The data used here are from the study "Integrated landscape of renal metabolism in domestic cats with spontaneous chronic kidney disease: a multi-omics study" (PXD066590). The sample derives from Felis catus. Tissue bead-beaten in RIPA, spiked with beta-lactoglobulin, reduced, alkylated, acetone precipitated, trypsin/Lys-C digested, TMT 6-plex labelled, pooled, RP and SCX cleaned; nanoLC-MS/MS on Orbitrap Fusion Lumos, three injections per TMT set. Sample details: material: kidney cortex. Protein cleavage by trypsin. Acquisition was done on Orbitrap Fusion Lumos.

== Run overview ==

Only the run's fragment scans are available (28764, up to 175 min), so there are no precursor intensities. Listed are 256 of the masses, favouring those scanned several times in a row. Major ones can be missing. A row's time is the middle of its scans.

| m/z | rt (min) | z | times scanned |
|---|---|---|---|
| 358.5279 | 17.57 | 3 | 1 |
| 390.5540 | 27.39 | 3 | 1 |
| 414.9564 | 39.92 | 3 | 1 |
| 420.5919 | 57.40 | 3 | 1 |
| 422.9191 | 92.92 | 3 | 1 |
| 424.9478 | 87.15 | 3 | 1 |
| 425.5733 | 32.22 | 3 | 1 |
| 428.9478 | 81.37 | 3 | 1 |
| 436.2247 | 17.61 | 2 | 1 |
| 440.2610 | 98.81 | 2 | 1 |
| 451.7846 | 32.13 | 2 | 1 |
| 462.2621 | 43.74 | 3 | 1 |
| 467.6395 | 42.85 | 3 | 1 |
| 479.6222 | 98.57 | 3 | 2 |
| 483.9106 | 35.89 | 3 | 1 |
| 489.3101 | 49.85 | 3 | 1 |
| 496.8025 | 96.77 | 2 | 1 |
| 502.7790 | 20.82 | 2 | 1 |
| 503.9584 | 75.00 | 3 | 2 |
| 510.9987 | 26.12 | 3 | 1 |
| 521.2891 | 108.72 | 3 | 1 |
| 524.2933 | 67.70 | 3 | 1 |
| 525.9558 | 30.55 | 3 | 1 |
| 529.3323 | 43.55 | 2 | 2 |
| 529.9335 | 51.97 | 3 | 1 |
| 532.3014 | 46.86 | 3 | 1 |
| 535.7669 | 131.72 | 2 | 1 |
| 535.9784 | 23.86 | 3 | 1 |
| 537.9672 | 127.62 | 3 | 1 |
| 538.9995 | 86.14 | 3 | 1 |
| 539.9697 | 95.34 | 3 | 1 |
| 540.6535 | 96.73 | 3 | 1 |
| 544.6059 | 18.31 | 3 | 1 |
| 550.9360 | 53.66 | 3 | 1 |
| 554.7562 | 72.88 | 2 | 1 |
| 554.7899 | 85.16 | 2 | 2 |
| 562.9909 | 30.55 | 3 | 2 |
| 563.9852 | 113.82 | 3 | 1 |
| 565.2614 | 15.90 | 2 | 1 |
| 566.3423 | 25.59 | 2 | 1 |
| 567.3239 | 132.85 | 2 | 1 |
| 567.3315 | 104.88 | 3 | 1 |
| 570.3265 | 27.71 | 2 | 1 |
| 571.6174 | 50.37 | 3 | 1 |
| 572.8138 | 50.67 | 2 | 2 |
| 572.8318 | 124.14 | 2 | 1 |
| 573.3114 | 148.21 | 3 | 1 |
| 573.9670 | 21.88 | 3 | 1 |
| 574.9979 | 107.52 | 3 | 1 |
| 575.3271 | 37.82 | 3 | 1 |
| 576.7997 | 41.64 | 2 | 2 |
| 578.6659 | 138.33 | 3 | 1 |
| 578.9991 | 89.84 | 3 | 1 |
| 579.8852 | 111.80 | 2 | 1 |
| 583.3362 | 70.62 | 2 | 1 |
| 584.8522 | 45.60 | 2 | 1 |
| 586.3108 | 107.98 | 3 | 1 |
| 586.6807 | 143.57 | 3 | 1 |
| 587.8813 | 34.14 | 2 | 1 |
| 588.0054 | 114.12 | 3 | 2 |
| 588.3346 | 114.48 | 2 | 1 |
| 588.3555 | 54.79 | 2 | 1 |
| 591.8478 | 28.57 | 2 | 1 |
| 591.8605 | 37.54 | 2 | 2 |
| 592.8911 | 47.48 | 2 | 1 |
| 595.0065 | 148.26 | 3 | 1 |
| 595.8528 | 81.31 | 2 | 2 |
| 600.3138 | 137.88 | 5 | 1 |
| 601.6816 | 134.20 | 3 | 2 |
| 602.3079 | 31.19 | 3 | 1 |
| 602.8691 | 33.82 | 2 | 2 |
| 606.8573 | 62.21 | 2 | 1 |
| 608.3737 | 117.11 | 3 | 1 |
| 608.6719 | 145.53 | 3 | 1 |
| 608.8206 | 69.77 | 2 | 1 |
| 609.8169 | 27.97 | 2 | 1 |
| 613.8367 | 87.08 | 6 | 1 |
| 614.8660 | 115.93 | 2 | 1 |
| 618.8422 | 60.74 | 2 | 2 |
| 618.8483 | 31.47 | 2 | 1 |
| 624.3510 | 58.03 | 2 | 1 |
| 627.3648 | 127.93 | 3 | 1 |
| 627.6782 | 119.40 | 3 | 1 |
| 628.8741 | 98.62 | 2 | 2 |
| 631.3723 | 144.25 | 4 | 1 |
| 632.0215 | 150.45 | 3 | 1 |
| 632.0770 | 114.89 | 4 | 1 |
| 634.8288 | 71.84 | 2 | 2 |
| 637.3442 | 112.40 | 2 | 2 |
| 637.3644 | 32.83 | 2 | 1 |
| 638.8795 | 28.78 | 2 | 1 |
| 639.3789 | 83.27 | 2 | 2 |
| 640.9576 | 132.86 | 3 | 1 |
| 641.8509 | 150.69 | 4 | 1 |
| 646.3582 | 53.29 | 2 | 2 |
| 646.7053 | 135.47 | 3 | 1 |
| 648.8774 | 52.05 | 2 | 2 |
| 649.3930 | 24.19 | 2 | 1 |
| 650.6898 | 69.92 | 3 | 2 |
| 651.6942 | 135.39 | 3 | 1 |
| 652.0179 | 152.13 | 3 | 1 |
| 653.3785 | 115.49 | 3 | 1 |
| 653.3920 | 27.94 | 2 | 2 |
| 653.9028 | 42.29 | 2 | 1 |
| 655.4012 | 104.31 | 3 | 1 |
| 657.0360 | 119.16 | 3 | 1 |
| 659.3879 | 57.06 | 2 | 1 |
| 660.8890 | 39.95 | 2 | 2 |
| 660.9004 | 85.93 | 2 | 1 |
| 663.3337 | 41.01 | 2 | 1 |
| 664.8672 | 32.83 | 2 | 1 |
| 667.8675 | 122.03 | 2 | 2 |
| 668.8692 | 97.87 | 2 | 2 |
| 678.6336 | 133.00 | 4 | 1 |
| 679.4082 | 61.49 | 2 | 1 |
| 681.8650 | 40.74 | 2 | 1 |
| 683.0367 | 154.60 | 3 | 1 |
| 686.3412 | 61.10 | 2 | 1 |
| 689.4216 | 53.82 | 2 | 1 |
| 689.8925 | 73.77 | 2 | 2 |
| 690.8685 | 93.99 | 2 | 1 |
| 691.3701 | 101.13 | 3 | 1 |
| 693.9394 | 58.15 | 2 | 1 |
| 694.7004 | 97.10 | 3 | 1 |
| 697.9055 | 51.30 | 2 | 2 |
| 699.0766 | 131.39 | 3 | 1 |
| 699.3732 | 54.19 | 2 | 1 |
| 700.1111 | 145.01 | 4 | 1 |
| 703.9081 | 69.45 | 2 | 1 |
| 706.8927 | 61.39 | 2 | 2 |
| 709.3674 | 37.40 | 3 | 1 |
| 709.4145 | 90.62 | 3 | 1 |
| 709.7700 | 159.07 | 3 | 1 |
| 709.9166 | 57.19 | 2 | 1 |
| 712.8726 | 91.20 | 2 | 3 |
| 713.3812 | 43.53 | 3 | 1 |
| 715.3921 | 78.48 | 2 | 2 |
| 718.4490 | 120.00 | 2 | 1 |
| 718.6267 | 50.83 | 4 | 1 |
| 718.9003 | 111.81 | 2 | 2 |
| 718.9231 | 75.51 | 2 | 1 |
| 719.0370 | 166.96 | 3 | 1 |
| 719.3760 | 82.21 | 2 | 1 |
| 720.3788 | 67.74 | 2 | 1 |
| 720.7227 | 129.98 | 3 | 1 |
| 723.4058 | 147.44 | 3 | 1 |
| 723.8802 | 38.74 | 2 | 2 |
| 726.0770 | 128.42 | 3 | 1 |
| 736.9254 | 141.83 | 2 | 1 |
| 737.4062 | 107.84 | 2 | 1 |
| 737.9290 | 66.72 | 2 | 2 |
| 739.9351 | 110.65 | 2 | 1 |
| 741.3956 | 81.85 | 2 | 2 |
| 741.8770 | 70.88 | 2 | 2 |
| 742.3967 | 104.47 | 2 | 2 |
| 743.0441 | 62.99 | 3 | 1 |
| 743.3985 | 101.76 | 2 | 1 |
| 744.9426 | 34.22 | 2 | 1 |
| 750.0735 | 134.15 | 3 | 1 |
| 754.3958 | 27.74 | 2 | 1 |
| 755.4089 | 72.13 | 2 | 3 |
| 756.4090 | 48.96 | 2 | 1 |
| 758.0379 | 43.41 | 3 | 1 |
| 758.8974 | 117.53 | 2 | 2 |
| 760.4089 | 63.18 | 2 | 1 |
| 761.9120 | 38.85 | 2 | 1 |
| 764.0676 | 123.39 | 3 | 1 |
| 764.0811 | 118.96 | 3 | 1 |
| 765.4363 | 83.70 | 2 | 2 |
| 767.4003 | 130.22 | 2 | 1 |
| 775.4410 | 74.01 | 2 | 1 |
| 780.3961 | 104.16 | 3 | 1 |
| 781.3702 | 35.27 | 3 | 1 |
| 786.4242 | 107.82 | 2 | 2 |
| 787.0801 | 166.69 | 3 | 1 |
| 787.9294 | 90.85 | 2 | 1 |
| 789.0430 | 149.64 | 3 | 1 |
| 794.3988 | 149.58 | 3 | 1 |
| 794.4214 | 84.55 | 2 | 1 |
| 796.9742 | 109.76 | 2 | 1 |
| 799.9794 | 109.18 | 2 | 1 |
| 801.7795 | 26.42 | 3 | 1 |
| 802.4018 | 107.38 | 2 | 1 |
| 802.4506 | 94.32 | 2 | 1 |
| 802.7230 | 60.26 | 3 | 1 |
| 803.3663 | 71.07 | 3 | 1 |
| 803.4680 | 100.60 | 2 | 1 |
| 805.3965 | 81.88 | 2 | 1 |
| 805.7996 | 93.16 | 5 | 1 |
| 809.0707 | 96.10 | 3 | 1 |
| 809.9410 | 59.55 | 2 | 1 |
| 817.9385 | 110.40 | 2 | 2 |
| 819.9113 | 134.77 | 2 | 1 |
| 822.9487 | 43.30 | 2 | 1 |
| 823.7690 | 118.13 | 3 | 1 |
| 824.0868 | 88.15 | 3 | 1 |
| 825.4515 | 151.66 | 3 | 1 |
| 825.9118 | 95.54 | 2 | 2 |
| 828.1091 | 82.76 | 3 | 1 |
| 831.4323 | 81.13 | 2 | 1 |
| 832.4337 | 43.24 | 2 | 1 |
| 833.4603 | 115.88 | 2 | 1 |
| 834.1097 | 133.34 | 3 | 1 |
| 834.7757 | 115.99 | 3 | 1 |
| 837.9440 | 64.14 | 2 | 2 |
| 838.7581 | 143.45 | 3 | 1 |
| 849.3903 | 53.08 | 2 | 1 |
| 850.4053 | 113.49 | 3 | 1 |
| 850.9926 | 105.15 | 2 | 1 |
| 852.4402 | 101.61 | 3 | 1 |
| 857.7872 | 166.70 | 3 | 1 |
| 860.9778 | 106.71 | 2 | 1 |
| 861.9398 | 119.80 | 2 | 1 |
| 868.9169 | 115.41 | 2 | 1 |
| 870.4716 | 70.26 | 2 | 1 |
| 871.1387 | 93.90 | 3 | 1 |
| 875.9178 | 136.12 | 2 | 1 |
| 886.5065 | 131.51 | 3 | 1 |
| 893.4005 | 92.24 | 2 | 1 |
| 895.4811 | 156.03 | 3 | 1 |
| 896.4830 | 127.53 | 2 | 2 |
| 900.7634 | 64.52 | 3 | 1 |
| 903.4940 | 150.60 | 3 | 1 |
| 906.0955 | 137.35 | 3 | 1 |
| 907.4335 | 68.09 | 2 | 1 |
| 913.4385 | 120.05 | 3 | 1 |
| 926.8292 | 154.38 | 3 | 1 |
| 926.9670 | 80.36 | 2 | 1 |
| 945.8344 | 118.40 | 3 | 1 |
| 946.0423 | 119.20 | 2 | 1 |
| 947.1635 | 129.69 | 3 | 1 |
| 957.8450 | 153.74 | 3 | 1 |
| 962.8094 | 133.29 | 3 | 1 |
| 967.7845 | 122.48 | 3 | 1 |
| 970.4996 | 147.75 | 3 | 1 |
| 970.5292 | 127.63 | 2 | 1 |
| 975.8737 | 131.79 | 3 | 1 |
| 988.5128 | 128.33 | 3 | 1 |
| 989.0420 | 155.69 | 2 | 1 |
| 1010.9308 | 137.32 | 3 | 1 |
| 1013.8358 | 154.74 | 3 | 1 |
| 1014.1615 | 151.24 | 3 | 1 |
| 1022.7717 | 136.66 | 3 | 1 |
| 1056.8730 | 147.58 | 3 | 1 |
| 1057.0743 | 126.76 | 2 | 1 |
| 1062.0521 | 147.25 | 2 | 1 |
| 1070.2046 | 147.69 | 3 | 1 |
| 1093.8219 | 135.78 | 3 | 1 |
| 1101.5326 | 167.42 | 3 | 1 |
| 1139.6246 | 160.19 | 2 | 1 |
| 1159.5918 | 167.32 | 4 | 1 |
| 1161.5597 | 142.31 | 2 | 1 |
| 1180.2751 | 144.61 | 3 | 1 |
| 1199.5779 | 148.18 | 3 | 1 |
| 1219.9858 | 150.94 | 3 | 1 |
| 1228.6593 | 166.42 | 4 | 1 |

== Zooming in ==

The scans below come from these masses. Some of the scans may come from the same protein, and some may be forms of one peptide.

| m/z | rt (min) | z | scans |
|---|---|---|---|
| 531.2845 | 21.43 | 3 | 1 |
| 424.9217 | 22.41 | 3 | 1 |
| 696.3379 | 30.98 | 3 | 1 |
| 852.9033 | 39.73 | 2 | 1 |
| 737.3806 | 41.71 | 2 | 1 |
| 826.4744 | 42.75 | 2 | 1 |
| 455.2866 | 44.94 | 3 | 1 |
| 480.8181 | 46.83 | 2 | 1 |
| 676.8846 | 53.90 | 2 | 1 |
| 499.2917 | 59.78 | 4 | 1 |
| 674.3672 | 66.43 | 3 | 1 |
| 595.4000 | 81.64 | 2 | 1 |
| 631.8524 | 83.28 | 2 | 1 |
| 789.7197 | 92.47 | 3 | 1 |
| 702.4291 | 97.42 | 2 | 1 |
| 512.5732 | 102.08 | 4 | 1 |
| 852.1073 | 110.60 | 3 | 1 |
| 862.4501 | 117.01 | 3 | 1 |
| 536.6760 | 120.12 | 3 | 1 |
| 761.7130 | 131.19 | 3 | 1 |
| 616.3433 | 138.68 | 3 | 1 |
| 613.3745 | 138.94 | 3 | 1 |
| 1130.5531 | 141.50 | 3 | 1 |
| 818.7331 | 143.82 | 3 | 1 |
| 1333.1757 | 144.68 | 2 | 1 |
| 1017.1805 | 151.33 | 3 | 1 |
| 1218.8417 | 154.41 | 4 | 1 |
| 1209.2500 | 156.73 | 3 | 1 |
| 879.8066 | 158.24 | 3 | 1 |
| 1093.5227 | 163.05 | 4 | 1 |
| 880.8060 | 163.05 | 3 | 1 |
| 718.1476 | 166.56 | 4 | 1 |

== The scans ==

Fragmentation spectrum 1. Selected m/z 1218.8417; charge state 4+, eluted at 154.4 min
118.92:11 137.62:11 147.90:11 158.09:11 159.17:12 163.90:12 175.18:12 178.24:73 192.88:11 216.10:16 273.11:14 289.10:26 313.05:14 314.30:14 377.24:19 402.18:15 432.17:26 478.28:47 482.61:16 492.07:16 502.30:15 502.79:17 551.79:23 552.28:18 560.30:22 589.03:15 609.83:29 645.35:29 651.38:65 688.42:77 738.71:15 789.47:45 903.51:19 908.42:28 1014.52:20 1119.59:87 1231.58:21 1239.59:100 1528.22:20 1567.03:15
Interpretation: (+229.16)-FTPLTNTDVAAGLC(+57.02)QPYLSDPRNPQEADWNQQTFDYLLSR as its M+1 isotope
Assignment confidence: doubtful, 30%
Alternative assignments: (+229.16)-FTPLTNTDVAAGLC(+57.02)Q(+0.98)PYLSDPRNPQEADWNQQTFDYLLSR [doubtful, 25%]; anything else [tentative, 45%]
The 1 Da shift has two readings: isotope or deamidation.
Ion assignments (best match):
651.38 y5
1014.52 y8
1239.59 y20(2+)
377.24 b1
478.28 b2
688.42 b4
789.47 b5
903.51 b6
1119.59 b8
158.09 y1-17
216.10 internal-TN
289.10 internal-C(+57.02)Q
402.18 internal-LC(+57.02)Q
432.17 internal-TNTD

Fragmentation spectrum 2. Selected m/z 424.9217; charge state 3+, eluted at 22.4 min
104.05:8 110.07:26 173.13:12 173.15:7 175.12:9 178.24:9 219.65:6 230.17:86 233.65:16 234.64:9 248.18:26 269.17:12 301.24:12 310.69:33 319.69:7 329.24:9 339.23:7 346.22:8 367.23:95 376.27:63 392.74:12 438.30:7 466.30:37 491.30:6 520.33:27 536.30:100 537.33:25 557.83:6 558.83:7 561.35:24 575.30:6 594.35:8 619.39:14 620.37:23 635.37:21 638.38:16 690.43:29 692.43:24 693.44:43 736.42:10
Interpretation: (+229.16)-HVATVC(+57.02)K(+229.16)
Assignment confidence: confident, 99%
Alternative assignments: nothing close
Ion assignments:
376.27 y1
536.30 y2
635.37 y3
736.42 y4
367.23 b1
466.30 b2
233.65 b2(2+)
537.33 b3
269.17 b3(2+)
638.38 b4
319.69 b4(2+)
620.37 b4-18
310.69 b4-18(2+)
339.23 a1
438.30 a2
110.07 imm(H)
230.17 tag ion

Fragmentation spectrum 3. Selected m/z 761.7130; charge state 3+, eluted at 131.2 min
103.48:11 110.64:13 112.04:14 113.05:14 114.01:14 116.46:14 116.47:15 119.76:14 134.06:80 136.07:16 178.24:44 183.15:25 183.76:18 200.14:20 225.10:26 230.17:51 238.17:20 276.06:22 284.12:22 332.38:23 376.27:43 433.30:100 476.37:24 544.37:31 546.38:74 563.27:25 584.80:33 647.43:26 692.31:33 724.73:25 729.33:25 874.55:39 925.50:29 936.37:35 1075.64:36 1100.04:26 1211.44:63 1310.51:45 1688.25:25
Interpretation: (+229.16)-MSN(+0.98)EEDC(+57.02)DVVINTLGK(+229.16)
Assignment confidence: fairly confident, 95%
Alternative assignments: nothing close
Ion assignments:
376.27 y1
433.30 y2
546.38 y3
647.43 y4
874.55 y6
563.27 b3
692.31 b4
936.37 b6
1211.44 b8
1310.51 b9
230.17 tag ion

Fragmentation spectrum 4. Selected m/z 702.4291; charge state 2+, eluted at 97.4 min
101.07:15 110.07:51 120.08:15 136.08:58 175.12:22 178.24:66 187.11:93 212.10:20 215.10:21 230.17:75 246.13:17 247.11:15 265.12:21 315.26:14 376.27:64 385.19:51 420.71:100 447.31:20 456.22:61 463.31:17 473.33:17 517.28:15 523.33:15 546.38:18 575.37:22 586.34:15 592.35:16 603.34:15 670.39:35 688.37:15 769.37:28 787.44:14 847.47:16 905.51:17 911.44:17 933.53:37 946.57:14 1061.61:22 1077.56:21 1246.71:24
Interpretation: (+229.16)-IDTEVAGLK(+229.16)
Assignment confidence: fairly confident, 90%
Alternative assignments: nothing close
Ion assignments:
376.27 y1
546.38 y3
946.57 y7
1061.61 y8
688.37 b4
787.44 b5
315.26 a1
230.17 tag ion

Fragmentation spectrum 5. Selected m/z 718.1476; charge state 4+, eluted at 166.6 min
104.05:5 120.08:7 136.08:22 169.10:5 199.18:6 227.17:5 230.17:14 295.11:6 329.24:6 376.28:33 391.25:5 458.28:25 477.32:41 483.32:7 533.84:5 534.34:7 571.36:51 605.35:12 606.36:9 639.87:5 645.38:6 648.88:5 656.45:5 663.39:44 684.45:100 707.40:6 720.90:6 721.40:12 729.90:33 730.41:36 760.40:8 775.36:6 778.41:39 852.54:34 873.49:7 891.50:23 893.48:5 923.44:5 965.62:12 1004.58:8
Interpretation: (+229.16)-VELLPALTDNYMYLIIDGETK(+229.16)
Assignment confidence: confident, 99%
Alternative assignments: nothing close
Ion assignments:
376.28 y1
477.32 y2
606.36 y3
663.39 y4
778.41 y5
891.50 y6
1004.58 y7
329.24 b1
458.28 b2
571.36 b3
684.45 b4
852.54 b6
965.62 b7
645.38 y4-18
760.40 y5-18
873.49 y6-18
656.45 a4
169.10 internal-PA
199.18 internal-LL-28
227.17 internal-LL
295.11 internal-YM
104.05 imm(M)
136.08 imm(Y)
230.17 tag ion

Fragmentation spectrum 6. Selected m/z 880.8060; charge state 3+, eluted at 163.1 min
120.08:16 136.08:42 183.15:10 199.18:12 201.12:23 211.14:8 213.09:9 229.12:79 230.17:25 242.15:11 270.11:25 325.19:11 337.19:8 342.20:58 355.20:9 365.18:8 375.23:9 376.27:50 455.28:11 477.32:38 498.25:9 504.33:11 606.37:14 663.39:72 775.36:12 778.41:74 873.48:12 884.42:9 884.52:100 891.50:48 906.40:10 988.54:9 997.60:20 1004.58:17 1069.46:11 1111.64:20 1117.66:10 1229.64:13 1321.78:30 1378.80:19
Compared with scan 5, the neutral mass is about 229.17 Da lighter. The peaks in common include scan 5's y1, y2, y3, y4, y5, y6 and y7. Moved by the same mass: scan 5's b2 to 229.12, b3 to 342.20, b4 to 455.28.
Interpretation: VELLPALTDNYMYLIIDGETK(+229.16)
Assignment confidence: confident, 99%
Alternative assignments: nothing close
Ion assignments:
376.27 y1
477.32 y2
606.37 y3
663.39 y4
778.41 y5
891.50 y6
1004.58 y7
1117.66 y8
229.12 b2
342.20 b3
455.28 b4
1229.64 b11
873.48 y6-18
201.12 a2
183.15 internal-LP-28
211.14 internal-LP
498.25 internal-PALTD
136.08 imm(Y)
230.17 tag ion

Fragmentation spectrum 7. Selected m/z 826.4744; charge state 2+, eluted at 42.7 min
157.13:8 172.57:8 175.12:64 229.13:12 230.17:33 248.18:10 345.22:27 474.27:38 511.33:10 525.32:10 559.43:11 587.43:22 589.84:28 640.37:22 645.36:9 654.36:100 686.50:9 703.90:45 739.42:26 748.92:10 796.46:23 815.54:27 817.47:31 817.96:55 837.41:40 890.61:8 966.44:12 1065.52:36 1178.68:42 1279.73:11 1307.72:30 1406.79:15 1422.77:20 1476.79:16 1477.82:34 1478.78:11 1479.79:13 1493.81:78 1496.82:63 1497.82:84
Interpretation: (+229.16)-K(+229.16)VESFEEVAR
Assignment confidence: confident, 99%
Alternative assignments: nothing close
Ion assignments:
175.12 y1
345.22 y3
474.27 y4
837.41 y7
966.44 y8
1065.52 y9
587.43 b1
686.50 b2
815.54 b3
525.32 b5(2+)
1178.68 b6
589.84 b6(2+)
1307.72 b7
654.36 b7(2+)
1406.79 b8
703.90 b8(2+)
1477.82 b9
739.42 b9(2+)
229.13 y2-17
645.36 b7-18(2+)
559.43 a1
1279.73 a7
817.47 precursor-18(2+)
817.96 precursor-17(2+)
230.17 tag ion

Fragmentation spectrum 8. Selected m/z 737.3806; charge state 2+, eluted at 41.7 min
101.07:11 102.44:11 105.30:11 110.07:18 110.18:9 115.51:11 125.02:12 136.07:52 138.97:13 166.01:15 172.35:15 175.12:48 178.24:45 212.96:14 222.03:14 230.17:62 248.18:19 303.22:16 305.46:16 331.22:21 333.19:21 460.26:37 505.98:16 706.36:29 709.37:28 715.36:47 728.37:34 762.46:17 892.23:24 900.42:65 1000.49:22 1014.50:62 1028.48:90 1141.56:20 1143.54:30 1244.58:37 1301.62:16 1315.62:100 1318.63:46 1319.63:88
Interpretation: (+229.16)-TEGGYYQITGR
Assignment confidence: confident, 99%
Alternative assignments: nothing close
Ion assignments:
175.12 y1
333.19 y3
1014.50 y9
1143.54 y10
331.22 b1
460.26 b2
900.42 b6
1028.48 b7
1141.56 b8
303.22 a1
1000.49 a7
728.37 precursor-18(2+)
101.07 imm(Q)
136.07 imm(Y)
230.17 tag ion

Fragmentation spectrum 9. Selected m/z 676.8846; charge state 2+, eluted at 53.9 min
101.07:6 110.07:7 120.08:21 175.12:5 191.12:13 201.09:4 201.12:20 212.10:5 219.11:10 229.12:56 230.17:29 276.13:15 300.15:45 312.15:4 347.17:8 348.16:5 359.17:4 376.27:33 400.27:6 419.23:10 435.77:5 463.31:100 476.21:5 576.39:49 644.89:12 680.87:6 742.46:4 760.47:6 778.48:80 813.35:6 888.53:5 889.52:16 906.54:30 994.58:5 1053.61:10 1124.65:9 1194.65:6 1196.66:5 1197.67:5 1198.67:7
Interpretation: VEAFQTTISK(+229.16)
Assignment confidence: confident, 99%
Alternative assignments: nothing close
Ion assignments:
376.27 y1
463.31 y2
576.39 y3
778.48 y5
906.54 y6
1053.61 y7
1124.65 y8
229.12 b2
300.15 b3
760.47 y5-18
888.53 y6-18
889.52 y6-17
201.12 a2
191.12 internal-AF-28
201.09 internal-EA
219.11 internal-AF
276.13 internal-FQ
347.17 internal-AFQ
348.16 internal-EAF
476.21 internal-EAFQ
101.07 imm(Q)
120.08 imm(F)
230.17 tag ion

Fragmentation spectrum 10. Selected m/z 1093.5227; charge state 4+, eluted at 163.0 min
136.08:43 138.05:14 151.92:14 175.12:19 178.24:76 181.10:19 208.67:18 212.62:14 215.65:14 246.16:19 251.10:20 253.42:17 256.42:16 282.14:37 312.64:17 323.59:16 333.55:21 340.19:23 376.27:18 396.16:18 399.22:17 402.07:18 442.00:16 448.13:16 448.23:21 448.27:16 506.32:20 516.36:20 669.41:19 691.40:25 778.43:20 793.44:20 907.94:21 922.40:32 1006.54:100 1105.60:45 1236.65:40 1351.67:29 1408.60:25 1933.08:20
Interpretation: (+229.16)-LYGQSLDVMDYSNVPTTVFTPLEYGC(+57.02)VGLSEEEAMAR
Assignment confidence: fairly confident, 90%
Alternative assignments: nothing close
Ion assignments:
175.12 y1
246.16 y2
448.23 y4
922.40 y8
1408.60 y13
506.32 b2
691.40 b4
778.43 b5
1006.54 b7
1105.60 b8
1236.65 b9
1351.67 b10
251.10 internal-YS
340.19 internal-PLE
399.22 internal-VPTT
136.08 imm(Y)

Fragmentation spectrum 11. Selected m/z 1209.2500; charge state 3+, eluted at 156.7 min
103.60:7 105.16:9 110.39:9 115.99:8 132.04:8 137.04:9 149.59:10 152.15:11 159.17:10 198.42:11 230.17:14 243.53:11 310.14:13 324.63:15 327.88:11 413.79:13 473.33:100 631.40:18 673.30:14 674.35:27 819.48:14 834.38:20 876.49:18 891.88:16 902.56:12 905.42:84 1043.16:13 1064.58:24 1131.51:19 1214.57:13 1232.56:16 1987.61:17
Interpretation: (+229.16)-EDTVC(+57.02)APETMSSEDMLFLLYTSGSTGTPK(+229.16)
Assignment confidence: fairly confident, 90%
Alternative assignments: nothing close
Ion assignments:
473.33 y2
631.40 y4
819.48 y6
876.49 y7
1064.58 y9
674.35 b4
834.38 b5
905.42 b6
1131.51 b8
1232.56 b9
230.17 tag ion

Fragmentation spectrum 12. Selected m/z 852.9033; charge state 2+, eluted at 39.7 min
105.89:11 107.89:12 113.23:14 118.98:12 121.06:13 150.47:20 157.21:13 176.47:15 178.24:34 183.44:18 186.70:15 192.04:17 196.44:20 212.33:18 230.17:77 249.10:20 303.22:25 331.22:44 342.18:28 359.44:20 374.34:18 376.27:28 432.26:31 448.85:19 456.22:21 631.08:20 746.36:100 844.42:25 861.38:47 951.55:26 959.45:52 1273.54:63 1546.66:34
Interpretation: (+229.16)-TTPEADDWSNPSR
Assignment confidence: fairly confident, 90%
Alternative assignments: nothing close
Ion assignments:
746.36 y6
861.38 y7
1273.54 y11
331.22 b1
432.26 b2
844.42 b6
959.45 b7
342.18 y3-17
456.22 y4-17
303.22 a1
230.17 tag ion

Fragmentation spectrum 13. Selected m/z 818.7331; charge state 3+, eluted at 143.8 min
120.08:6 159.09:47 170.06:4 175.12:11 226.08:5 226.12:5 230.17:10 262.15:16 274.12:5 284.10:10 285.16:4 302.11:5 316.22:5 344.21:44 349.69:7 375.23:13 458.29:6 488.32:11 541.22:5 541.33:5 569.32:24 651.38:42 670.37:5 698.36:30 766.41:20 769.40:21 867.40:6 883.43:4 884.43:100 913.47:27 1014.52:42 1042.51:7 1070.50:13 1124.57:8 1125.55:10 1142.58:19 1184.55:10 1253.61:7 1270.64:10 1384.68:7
Interpretation: (+229.16)-NPQEADWNQQTFDYLLSR
Assignment confidence: confident, 99%
Alternative assignments: nothing close
Ion assignments:
175.12 y1
262.15 y2
375.23 y3
488.32 y4
651.38 y5
766.41 y6
913.47 y7
1014.52 y8
1142.58 y9
1270.64 y10
1384.68 y11
344.21 b1
569.32 b3
698.36 b4
769.40 b5
884.43 b6
1070.50 b7
1184.55 b8
1124.57 y9-18
1125.55 y9-17
1253.61 y10-17
867.40 b6-17
316.22 a1
541.33 a3
670.37 a4
1042.51 a7
226.12 internal-PQ
274.12 internal-DW-28
302.11 internal-DW
541.22 internal-PQEAD
120.08 imm(F)
159.09 imm(W)
230.17 tag ion

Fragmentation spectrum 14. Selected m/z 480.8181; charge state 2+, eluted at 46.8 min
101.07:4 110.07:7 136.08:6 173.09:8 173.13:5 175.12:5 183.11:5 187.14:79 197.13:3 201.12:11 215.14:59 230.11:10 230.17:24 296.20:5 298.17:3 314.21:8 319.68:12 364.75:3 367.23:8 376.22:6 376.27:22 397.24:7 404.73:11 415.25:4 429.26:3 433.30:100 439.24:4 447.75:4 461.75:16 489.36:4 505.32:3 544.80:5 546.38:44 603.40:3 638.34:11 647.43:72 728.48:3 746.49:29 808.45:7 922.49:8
Interpretation: TLVTLGK(+229.16)
Assignment confidence: confident, 99%
Alternative assignments: nothing close
Ion assignments:
376.27 y1
433.30 y2
546.38 y3
647.43 y4
746.49 y5
215.14 b2
314.21 b3
415.25 b4
728.48 y5-18
364.75 y5-18(2+)
197.13 b2-18
296.20 b3-18
397.24 b4-18
187.14 a2
173.13 internal-VT-28
183.11 internal-VT-18
201.12 internal-VT
230.17 tag ion

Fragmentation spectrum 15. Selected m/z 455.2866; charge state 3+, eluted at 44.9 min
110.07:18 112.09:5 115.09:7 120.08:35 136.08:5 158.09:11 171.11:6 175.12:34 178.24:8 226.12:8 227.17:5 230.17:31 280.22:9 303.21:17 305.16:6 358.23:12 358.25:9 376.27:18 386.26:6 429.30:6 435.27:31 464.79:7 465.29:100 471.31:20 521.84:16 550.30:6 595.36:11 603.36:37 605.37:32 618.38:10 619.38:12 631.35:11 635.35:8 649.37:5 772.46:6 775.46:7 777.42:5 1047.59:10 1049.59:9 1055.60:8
Interpretation: (+229.16)-K(+229.16)QVDIFR
Assignment confidence: confident, 99%
Alternative assignments: nothing close
Ion assignments:
175.12 y1
435.27 y3
550.30 y4
649.37 y5
777.42 y6
358.25 b2(2+)
465.29 b4(2+)
521.84 b5(2+)
595.36 b6(2+)
158.09 y1-17
305.16 y2-17
631.35 y5-18
112.09 imm(R-17)
120.08 imm(F)
230.17 tag ion

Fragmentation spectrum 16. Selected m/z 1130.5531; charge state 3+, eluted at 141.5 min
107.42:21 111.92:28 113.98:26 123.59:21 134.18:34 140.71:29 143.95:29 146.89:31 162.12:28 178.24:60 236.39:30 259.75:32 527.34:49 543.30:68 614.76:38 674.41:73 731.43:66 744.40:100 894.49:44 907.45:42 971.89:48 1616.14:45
Interpretation: (+229.16)-SPIFGPQEVSSVEGGSASITC(+57.02)YYPATSVNR
Assignment confidence: tentative, 60%
Alternative assignments: anything else [tentative, 40%]
Ion assignments:
744.40 y7
907.45 y8
527.34 b3
674.41 b4
731.43 b5

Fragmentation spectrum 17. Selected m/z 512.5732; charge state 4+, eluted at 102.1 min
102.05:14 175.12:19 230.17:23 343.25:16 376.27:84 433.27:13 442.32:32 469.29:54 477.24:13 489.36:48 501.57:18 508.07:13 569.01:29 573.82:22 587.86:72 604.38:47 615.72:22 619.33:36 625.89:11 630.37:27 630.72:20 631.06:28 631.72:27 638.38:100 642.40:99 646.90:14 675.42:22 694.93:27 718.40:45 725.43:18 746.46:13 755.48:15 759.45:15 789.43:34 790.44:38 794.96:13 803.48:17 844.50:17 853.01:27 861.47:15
Interpretation: (+229.16)-IVAELTGLRPVRPQIR
Assignment confidence: fairly confident, 90%
Alternative assignments: nothing close
Ion assignments:
175.12 y1
433.27 y7(2+)
646.90 y11(2+)
469.29 y12(3+)
803.48 y14(2+)
853.01 y15(2+)
569.01 y15(3+)
343.25 b1
442.32 b2
642.40 b4
755.48 b5
587.86 y10-17(2+)
638.38 y11-17(2+)
694.93 y12-17(2+)
759.45 y13-17(2+)
794.96 y14-17(2+)
844.50 y15-17(2+)
508.07 precursor-18(4+)
102.05 imm(E)
230.17 tag ion

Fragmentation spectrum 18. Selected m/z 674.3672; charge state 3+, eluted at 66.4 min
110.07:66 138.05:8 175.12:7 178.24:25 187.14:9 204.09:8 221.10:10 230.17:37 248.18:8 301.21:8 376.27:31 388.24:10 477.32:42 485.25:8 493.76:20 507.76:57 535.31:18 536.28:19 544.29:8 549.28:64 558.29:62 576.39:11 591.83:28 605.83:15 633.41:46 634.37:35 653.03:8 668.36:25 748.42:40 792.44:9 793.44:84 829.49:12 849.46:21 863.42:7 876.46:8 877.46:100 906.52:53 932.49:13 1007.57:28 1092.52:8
Interpretation: (+229.16)-ASFVNEHTIC(+57.02)GVTK(+229.16)
Assignment confidence: confident, 99%
Alternative assignments: nothing close
Ion assignments:
376.27 y1
477.32 y2
576.39 y3
633.41 y4
793.44 y5
906.52 y6
1007.57 y7
301.21 b1
388.24 b2
535.31 b3
634.37 b4
748.42 b5
877.46 b6
507.76 b7(2+)
558.29 b8(2+)
549.28 b8-18(2+)
605.83 b9-18(2+)
849.46 a6
668.36 precursor-18(3+)
110.07 imm(H)
230.17 tag ion

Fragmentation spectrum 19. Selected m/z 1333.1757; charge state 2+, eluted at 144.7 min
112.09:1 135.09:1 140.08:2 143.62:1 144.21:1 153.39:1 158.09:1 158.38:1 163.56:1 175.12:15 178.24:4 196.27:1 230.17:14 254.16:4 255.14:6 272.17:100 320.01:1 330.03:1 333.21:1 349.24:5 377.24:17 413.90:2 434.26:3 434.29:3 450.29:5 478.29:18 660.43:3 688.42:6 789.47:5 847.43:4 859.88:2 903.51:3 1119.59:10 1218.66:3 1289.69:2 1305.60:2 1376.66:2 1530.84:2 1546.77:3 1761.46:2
Interpretation: (+229.16)-FTPLTNTDVAAGLC(+57.02)QPYLSDPR
Assignment confidence: confident, 99%
Alternative assignments: nothing close
Ion assignments:
175.12 y1
272.17 y2
847.43 y7
1376.66 y12
1546.77 y14
377.24 b1
478.29 b2
688.42 b4
789.47 b5
903.51 b6
1119.59 b8
1218.66 b9
1289.69 b10
1530.84 b13
158.09 y1-17
254.16 y2-18
255.14 y2-17
349.24 a1
450.29 a2
660.43 a4
112.09 imm(R-17)
230.17 tag ion

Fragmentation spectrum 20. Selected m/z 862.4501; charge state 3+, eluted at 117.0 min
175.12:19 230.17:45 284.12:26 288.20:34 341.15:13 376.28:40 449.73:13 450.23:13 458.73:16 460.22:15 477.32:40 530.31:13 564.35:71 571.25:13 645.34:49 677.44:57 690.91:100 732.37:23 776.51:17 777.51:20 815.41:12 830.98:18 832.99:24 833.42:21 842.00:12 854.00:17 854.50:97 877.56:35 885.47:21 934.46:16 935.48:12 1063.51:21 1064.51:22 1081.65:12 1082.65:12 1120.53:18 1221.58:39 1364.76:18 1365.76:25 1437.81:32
Interpretation: (+229.16)-AASADSTTEGTPADGFTVLSTK(+229.16)
Assignment confidence: confident, 99%
Alternative assignments: nothing close
Ion assignments:
376.28 y1
477.32 y2
564.35 y3
677.44 y4
776.51 y5
877.56 y6
1081.65 y8
1364.76 y11
530.31 b4
645.34 b5
732.37 b6
833.42 b7
934.46 b8
1063.51 b9
1120.53 b10
1221.58 b11
815.41 b7-18
284.12 internal-PAD
341.15 internal-PADG
230.17 tag ion
1064.51 b9 isotope
1082.65 y8 isotope
1365.76 y11 isotope

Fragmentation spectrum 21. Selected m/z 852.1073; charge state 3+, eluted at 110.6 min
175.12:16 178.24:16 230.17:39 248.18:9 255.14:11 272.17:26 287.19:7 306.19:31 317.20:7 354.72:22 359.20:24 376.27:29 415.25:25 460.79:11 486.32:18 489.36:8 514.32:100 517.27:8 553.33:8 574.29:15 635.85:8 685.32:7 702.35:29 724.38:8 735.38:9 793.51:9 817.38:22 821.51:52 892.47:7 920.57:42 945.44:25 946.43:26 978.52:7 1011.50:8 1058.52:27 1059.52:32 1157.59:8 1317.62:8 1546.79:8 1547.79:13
Interpretation: (+229.16)-GQVPPLVTTDC(+57.02)VIQDQGSASPR
Assignment confidence: confident, 99%
Alternative assignments: nothing close
Ion assignments:
175.12 y1
272.17 y2
359.20 y3
517.27 y5
574.29 y6
702.35 y7
817.38 y8
945.44 y9
1058.52 y10
1157.59 y11
1317.62 y12
287.19 b1
415.25 b2
514.32 b3
821.51 b6
920.57 b7
255.14 y2-17
685.32 y7-17
486.32 a3
793.51 a6
230.17 tag ion
946.43 y9 isotope
1059.52 y10 isotope

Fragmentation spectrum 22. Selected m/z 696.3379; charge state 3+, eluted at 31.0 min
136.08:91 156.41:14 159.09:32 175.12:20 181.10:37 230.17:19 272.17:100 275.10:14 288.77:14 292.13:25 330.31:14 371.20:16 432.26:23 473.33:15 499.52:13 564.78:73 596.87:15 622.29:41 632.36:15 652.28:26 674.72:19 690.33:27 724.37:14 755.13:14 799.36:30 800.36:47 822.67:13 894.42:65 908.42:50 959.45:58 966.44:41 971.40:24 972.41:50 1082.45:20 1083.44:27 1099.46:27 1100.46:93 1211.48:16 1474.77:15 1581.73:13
Interpretation: (+229.16)-TTPEADDWSNPSREPR
Assignment confidence: fairly confident, 90%
Alternative assignments: nothing close
Ion assignments:
175.12 y1
272.17 y2
371.20 y6(2+)
564.78 y9(2+)
622.29 y10(2+)
432.26 b2
959.45 b7
908.42 b14(2+)
724.37 y6-17
690.33 precursor-18(3+)
159.09 imm(W)
230.17 tag ion

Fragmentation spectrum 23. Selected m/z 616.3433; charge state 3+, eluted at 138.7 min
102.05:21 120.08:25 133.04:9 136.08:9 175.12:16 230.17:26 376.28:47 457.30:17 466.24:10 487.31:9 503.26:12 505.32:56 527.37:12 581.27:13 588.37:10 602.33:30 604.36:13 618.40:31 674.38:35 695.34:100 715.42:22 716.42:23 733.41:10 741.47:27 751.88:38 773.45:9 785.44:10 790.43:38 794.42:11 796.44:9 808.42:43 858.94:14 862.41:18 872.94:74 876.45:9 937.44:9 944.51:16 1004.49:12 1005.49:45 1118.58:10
Interpretation: (+229.16)-GAVFEGLGNVASVELR
Assignment confidence: confident, 99%
Alternative assignments: nothing close
Ion assignments:
175.12 y1
674.38 y6
773.45 y7
944.51 y9
457.30 b3
604.36 b4
733.41 b5
790.43 b6
102.05 imm(E)
120.08 imm(F)
230.17 tag ion

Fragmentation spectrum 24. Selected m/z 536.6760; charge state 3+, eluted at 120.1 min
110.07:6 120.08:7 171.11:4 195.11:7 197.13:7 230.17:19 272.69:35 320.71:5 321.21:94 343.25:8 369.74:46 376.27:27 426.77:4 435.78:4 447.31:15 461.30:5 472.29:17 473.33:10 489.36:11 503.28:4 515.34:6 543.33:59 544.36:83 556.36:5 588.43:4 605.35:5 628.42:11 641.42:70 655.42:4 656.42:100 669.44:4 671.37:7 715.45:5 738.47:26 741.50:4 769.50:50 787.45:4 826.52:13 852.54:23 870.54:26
Interpretation: (+229.16)-LEAIITPPPAK(+229.16)
Assignment confidence: confident, 99%
Alternative assignments: nothing close
Ion assignments:
376.27 y1
447.31 y2
544.36 y3
272.69 y3(2+)
641.42 y4
321.21 y4(2+)
738.47 y5
369.74 y5(2+)
343.25 b1
472.29 b2
543.33 b3
656.42 b4
769.50 b5
870.54 b6
852.54 b6-18
515.34 a3
628.42 a4
741.50 a5
195.11 internal-PP
230.17 tag ion

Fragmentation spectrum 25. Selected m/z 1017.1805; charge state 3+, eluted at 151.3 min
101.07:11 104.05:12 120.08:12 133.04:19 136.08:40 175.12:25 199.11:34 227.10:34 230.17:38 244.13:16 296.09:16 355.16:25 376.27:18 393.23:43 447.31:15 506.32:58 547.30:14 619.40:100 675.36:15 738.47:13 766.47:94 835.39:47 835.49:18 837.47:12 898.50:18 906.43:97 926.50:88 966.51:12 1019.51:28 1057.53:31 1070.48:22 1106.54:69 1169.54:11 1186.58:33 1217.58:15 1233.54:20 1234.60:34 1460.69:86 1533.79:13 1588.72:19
Interpretation: (+229.16)-M(+15.99)LC(+57.02)EQYYLVAPELEVEEFNAK(+229.16)
Assignment confidence: fairly confident, 90%
Alternative assignments: nothing close
Ion assignments:
376.27 y1
447.31 y2
837.47 y5
966.51 y6
1533.79 y11
1070.48 b6
1233.54 b7
1169.54 b7-64
101.07 imm(Q)
104.05 imm(M)
120.08 imm(F)
133.04 imm(C(cam))
136.08 imm(Y)
230.17 tag ion

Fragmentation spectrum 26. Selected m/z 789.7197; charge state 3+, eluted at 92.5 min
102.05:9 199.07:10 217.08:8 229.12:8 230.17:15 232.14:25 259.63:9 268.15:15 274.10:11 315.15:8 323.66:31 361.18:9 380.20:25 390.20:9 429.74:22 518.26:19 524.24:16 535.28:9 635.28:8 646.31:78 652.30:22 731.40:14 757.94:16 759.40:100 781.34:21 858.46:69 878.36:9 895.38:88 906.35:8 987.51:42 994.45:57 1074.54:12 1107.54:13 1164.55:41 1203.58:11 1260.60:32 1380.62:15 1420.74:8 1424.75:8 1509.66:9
Interpretation: (+229.16)-C(+57.02)QQLVESEGLVNEQYEGR
Assignment confidence: confident, 99%
Alternative assignments: nothing close
Ion assignments:
232.14 y2
361.18 y3
524.24 y4
652.30 y5
781.34 y6
895.38 y7
994.45 y8
1107.54 y9
1164.55 y10
1380.62 y12
1509.66 y13
390.20 b1
518.26 b2
646.31 b3
759.40 b4
858.46 b5
987.51 b6
1074.54 b7
1203.58 b8
1260.60 b9
635.28 y5-17
878.36 y7-17
731.40 a4
199.07 internal-ES-18
217.08 internal-ES
229.12 internal-VE
274.10 internal-SEG
102.05 imm(E)
230.17 tag ion

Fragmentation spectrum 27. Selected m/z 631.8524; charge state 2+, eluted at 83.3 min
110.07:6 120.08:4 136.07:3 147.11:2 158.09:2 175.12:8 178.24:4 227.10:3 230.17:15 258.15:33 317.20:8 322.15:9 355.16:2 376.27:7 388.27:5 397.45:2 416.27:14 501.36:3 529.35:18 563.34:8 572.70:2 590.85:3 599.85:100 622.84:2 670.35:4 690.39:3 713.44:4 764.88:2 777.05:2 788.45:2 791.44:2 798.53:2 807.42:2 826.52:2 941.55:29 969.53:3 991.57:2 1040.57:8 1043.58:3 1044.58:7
Interpretation: (+229.16)-SVLPSLDM(+15.99)R
Assignment confidence: confident, 99%
Alternative assignments: nothing close
Ion assignments:
175.12 y1
322.15 y2
317.20 b1
416.27 b2
529.35 b3
713.44 b5
826.52 b6
941.55 b7
158.09 y1-17
258.15 y2-64
670.35 y6-64
388.27 a2
501.36 a3
798.53 a6
599.85 precursor-64(2+)
622.84 precursor-18(2+)
230.17 tag ion

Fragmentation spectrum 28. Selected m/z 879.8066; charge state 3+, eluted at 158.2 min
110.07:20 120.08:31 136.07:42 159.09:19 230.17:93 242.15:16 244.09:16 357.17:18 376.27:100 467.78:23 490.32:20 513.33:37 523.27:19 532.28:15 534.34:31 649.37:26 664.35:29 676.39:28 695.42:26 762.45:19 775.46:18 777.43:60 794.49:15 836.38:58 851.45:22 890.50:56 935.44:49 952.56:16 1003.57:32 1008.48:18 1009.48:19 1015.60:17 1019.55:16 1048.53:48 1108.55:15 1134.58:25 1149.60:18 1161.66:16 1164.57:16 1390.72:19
Interpretation: (+229.16)-M(+15.99)LTELETAINC(+57.02)LIDVYHK(+229.16)
Assignment confidence: fairly confident, 90%
Alternative assignments: nothing close
Ion assignments:
376.27 y1
513.33 y2
676.39 y3
775.46 y4
1003.57 y6
1390.72 y9
1134.58 b8
110.07 imm(H)
136.07 imm(Y)
230.17 tag ion

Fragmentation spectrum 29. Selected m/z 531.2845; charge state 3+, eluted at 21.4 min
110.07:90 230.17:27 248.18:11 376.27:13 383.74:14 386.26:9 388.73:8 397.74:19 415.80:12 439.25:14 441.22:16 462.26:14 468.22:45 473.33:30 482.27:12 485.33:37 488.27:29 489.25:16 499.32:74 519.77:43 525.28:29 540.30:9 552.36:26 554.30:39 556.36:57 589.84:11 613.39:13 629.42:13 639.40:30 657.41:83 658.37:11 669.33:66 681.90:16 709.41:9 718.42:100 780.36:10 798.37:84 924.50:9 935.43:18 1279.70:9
Interpretation: (+229.16)-VGVATHEDIHRE
Assignment confidence: confident, 99%
Alternative assignments: nothing close
Ion assignments:
441.22 y3
554.30 y4
669.33 y5
798.37 y6
935.43 y7
468.22 y7(2+)
386.26 b2
485.33 b3
556.36 b4
657.41 b5
397.74 b6(2+)
462.26 b7(2+)
519.77 b8(2+)
780.36 y6-18
639.40 b5-18
388.73 b6-18(2+)
629.42 a5
525.28 precursor-18(3+)
110.07 imm(H)
230.17 tag ion

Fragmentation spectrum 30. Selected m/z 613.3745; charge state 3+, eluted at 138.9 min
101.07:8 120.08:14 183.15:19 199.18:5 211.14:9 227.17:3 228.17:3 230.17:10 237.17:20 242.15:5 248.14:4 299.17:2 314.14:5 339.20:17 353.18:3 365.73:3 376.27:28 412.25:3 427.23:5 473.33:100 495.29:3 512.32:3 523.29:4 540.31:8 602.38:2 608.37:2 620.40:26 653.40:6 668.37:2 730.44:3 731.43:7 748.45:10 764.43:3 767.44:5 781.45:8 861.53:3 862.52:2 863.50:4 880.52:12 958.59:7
Interpretation: unassigned

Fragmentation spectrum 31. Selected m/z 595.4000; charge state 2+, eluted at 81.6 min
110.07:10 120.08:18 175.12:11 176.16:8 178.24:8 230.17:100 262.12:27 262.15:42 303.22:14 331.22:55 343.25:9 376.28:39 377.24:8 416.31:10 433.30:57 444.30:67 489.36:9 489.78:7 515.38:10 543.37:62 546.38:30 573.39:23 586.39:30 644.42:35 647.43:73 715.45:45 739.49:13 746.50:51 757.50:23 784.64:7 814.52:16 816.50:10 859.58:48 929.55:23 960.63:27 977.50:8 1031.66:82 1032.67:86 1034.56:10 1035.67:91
Relative to scan 14, this peptide measures about 229.16 Da heavier. Recurring here: scan 14's y1, y2, y3, y4 and y5. Shifted by that mass: that scan's b2 to 444.30, b3 to 543.37, b4 to 644.42.
Interpretation: (+229.16)-TLVTLGK(+229.16)
Assignment confidence: confident, 99%
Alternative assignments: nothing close
Ion assignments:
376.28 y1
433.30 y2
546.38 y3
647.43 y4
746.50 y5
859.58 y6
331.22 b1
444.30 b2
543.37 b3
644.42 b4
757.50 b5
814.52 b6
739.49 b5-18
303.22 a1
416.31 a2
515.38 a3
586.39 precursor-18(2+)
230.17 tag ion

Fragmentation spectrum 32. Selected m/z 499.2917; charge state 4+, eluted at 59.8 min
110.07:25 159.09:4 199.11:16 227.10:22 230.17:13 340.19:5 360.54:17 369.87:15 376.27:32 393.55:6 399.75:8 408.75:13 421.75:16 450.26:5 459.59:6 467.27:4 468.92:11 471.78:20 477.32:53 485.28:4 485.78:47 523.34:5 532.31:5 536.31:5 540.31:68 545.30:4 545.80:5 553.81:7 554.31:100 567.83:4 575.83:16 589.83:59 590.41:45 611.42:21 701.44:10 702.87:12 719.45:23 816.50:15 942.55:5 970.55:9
Interpretation: (+229.16)-IDRLDGAHAPELTK(+229.16)
Assignment confidence: confident, 99%
Alternative assignments: nothing close
Ion assignments:
376.27 y1
477.32 y2
590.41 y3
719.45 y4
816.50 y5
408.75 y5(2+)
421.75 b5(2+)
450.26 b6(2+)
970.55 b7
485.78 b7(2+)
554.31 b8(2+)
369.87 b8(3+)
589.83 b9(2+)
393.55 b9(3+)
702.87 b11(2+)
468.92 b11(3+)
701.44 y4-18
399.75 y5-18(2+)
567.83 y9-18(2+)
545.30 b8-18(2+)
545.80 b8-17(2+)
942.55 a7
199.11 internal-PE-28
227.10 internal-PE
340.19 internal-PEL
110.07 imm(H)
230.17 tag ion

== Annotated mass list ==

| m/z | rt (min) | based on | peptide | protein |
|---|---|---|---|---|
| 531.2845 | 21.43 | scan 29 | (+229.16)-VGVATHEDIHRE | S100A8 |
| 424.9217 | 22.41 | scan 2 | (+229.16)-HVATVC(+57.02)K(+229.16) | EOGT |
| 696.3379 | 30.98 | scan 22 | (+229.16)-TTPEADDWSNPSREPR | PDK3 |
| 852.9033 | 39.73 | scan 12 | (+229.16)-TTPEADDWSNPSR | PDK3 |
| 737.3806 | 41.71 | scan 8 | (+229.16)-TEGGYYQITGR | ACSS1 |
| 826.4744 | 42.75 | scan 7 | (+229.16)-K(+229.16)VESFEEVAR | DAO |
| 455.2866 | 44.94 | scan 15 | (+229.16)-K(+229.16)QVDIFR | PSME2 |
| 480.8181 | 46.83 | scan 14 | TLVTLGK(+229.16) | PDK3 |
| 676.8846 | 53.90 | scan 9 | VEAFQTTISK(+229.16) | PSME2 |
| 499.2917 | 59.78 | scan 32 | (+229.16)-IDRLDGAHAPELTK(+229.16) | GLRX3 |
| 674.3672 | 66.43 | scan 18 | (+229.16)-ASFVNEHTIC(+57.02)GVTK(+229.16) | TXNRD2 |
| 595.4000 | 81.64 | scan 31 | (+229.16)-TLVTLGK(+229.16) | PDK3 |
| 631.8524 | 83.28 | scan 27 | (+229.16)-SVLPSLDM(+15.99)R | DAO |
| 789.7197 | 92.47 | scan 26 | (+229.16)-C(+57.02)QQLVESEGLVNEQYEGR | PIGR |
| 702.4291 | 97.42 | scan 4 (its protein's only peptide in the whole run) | (+229.16)-IDTEVAGLK(+229.16) | MCUR1 (rests on one peptide) |
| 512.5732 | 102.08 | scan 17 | (+229.16)-IVAELTGLRPVRPQIR | DAO |
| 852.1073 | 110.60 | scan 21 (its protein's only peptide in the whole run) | (+229.16)-GQVPPLVTTDC(+57.02)VIQDQGSASPR | SEC24D (rests on one peptide) |
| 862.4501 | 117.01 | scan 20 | (+229.16)-AASADSTTEGTPADGFTVLSTK(+229.16) | MACROH2A1 |
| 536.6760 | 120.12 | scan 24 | (+229.16)-LEAIITPPPAK(+229.16) | MACROH2A1 |
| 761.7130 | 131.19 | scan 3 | (+229.16)-MSN(+0.98)EEDC(+57.02)DVVINTLGK(+229.16) | PIGR |
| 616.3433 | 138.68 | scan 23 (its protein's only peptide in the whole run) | (+229.16)-GAVFEGLGNVASVELR | C17orf75 (rests on one peptide) |
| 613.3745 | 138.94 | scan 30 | not assigned | - |
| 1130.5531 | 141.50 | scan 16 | (+229.16)-SPIFGPQEVSSVEGGSASITC(+57.02)YYPATSVNR (uncertain) | PIGR, if the peptide is right |
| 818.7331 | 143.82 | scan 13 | (+229.16)-NPQEADWNQQTFDYLLSR | DAO |
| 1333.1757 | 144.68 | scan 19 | (+229.16)-FTPLTNTDVAAGLC(+57.02)QPYLSDPR | DAO |
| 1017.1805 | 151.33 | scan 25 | (+229.16)-M(+15.99)LC(+57.02)EQYYLVAPELEVEEFNAK(+229.16) | PDK3 |
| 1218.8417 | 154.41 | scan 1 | (+229.16)-FTPLTNTDVAAGLC(+57.02)QPYLSDPRNPQEADWNQQTFDYLLSR as its M+1 isotope (only a guess) | DAO, if the peptide is right |
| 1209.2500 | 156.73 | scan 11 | (+229.16)-EDTVC(+57.02)APETMSSEDMLFLLYTSGSTGTPK(+229.16) | ACSS1 |
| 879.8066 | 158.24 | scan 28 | (+229.16)-M(+15.99)LTELETAINC(+57.02)LIDVYHK(+229.16) | S100A8 |
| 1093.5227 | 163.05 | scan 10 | (+229.16)-LYGQSLDVMDYSNVPTTVFTPLEYGC(+57.02)VGLSEEEAMAR | TXNRD2 |
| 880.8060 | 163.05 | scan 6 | VELLPALTDNYMYLIIDGETK(+229.16) | IGFALS |
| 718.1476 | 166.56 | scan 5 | (+229.16)-VELLPALTDNYMYLIIDGETK(+229.16) | IGFALS |

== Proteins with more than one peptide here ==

- Scans 3 and 26: 2 peptides of Polymeric immunoglobulin receptor (PIGR, A0ABI7W8F2). These scans cover residues 273-288 and 394-411 of its 760 residues. Scan 16 may belong here too.
- Scans 7, 13, 17, 19 and 27: 5 peptides of D-amino-acid oxidase (DAO, A0ABI8ACL7). These scans cover residues 25-33, 39-78, 163-172 and 375-390 of its 447 residues. Scan 1 may belong here too.
- Scans 8 and 11: 2 peptides of Acetyl-coenzyme A synthetase (ACSS1, A0ABI7VY41). These scans cover residues 337-365 and 601-611 of its 752 residues.
- Scans 9 and 15: 2 peptides of Proteasome activator complex subunit 2 (PSME2, A0ABI7ZZT3). These scans cover residues 15-21 and 171-180 of its 253 residues.
- Scans 10 and 18: 2 peptides of thioredoxin-disulfide reductase (NADPH) (TXNRD2, A0ABI7ZHH9). These scans cover residues 135-148 and 358-394 of its 498 residues.
- Scans 12, 14, 22, 25 and 31: 4 peptides of Protein-serine/threonine kinase (PDK3, A0ABI7YB08). These scans cover residues 206-226, 272-278 and 382-397 of its 415 residues.
- Scans 20 and 24: 2 peptides of Core histone macro-H2A (MACROH2A1, A0ABI7XPM0). These scans cover residues 124-134 and 167-188 of its 371 residues.
- Scans 28 and 29: 2 peptides of Protein S100 (S100A8, A0ABI7WQM1). These scans cover residues 36-53 and 113-124 of its 124 residues.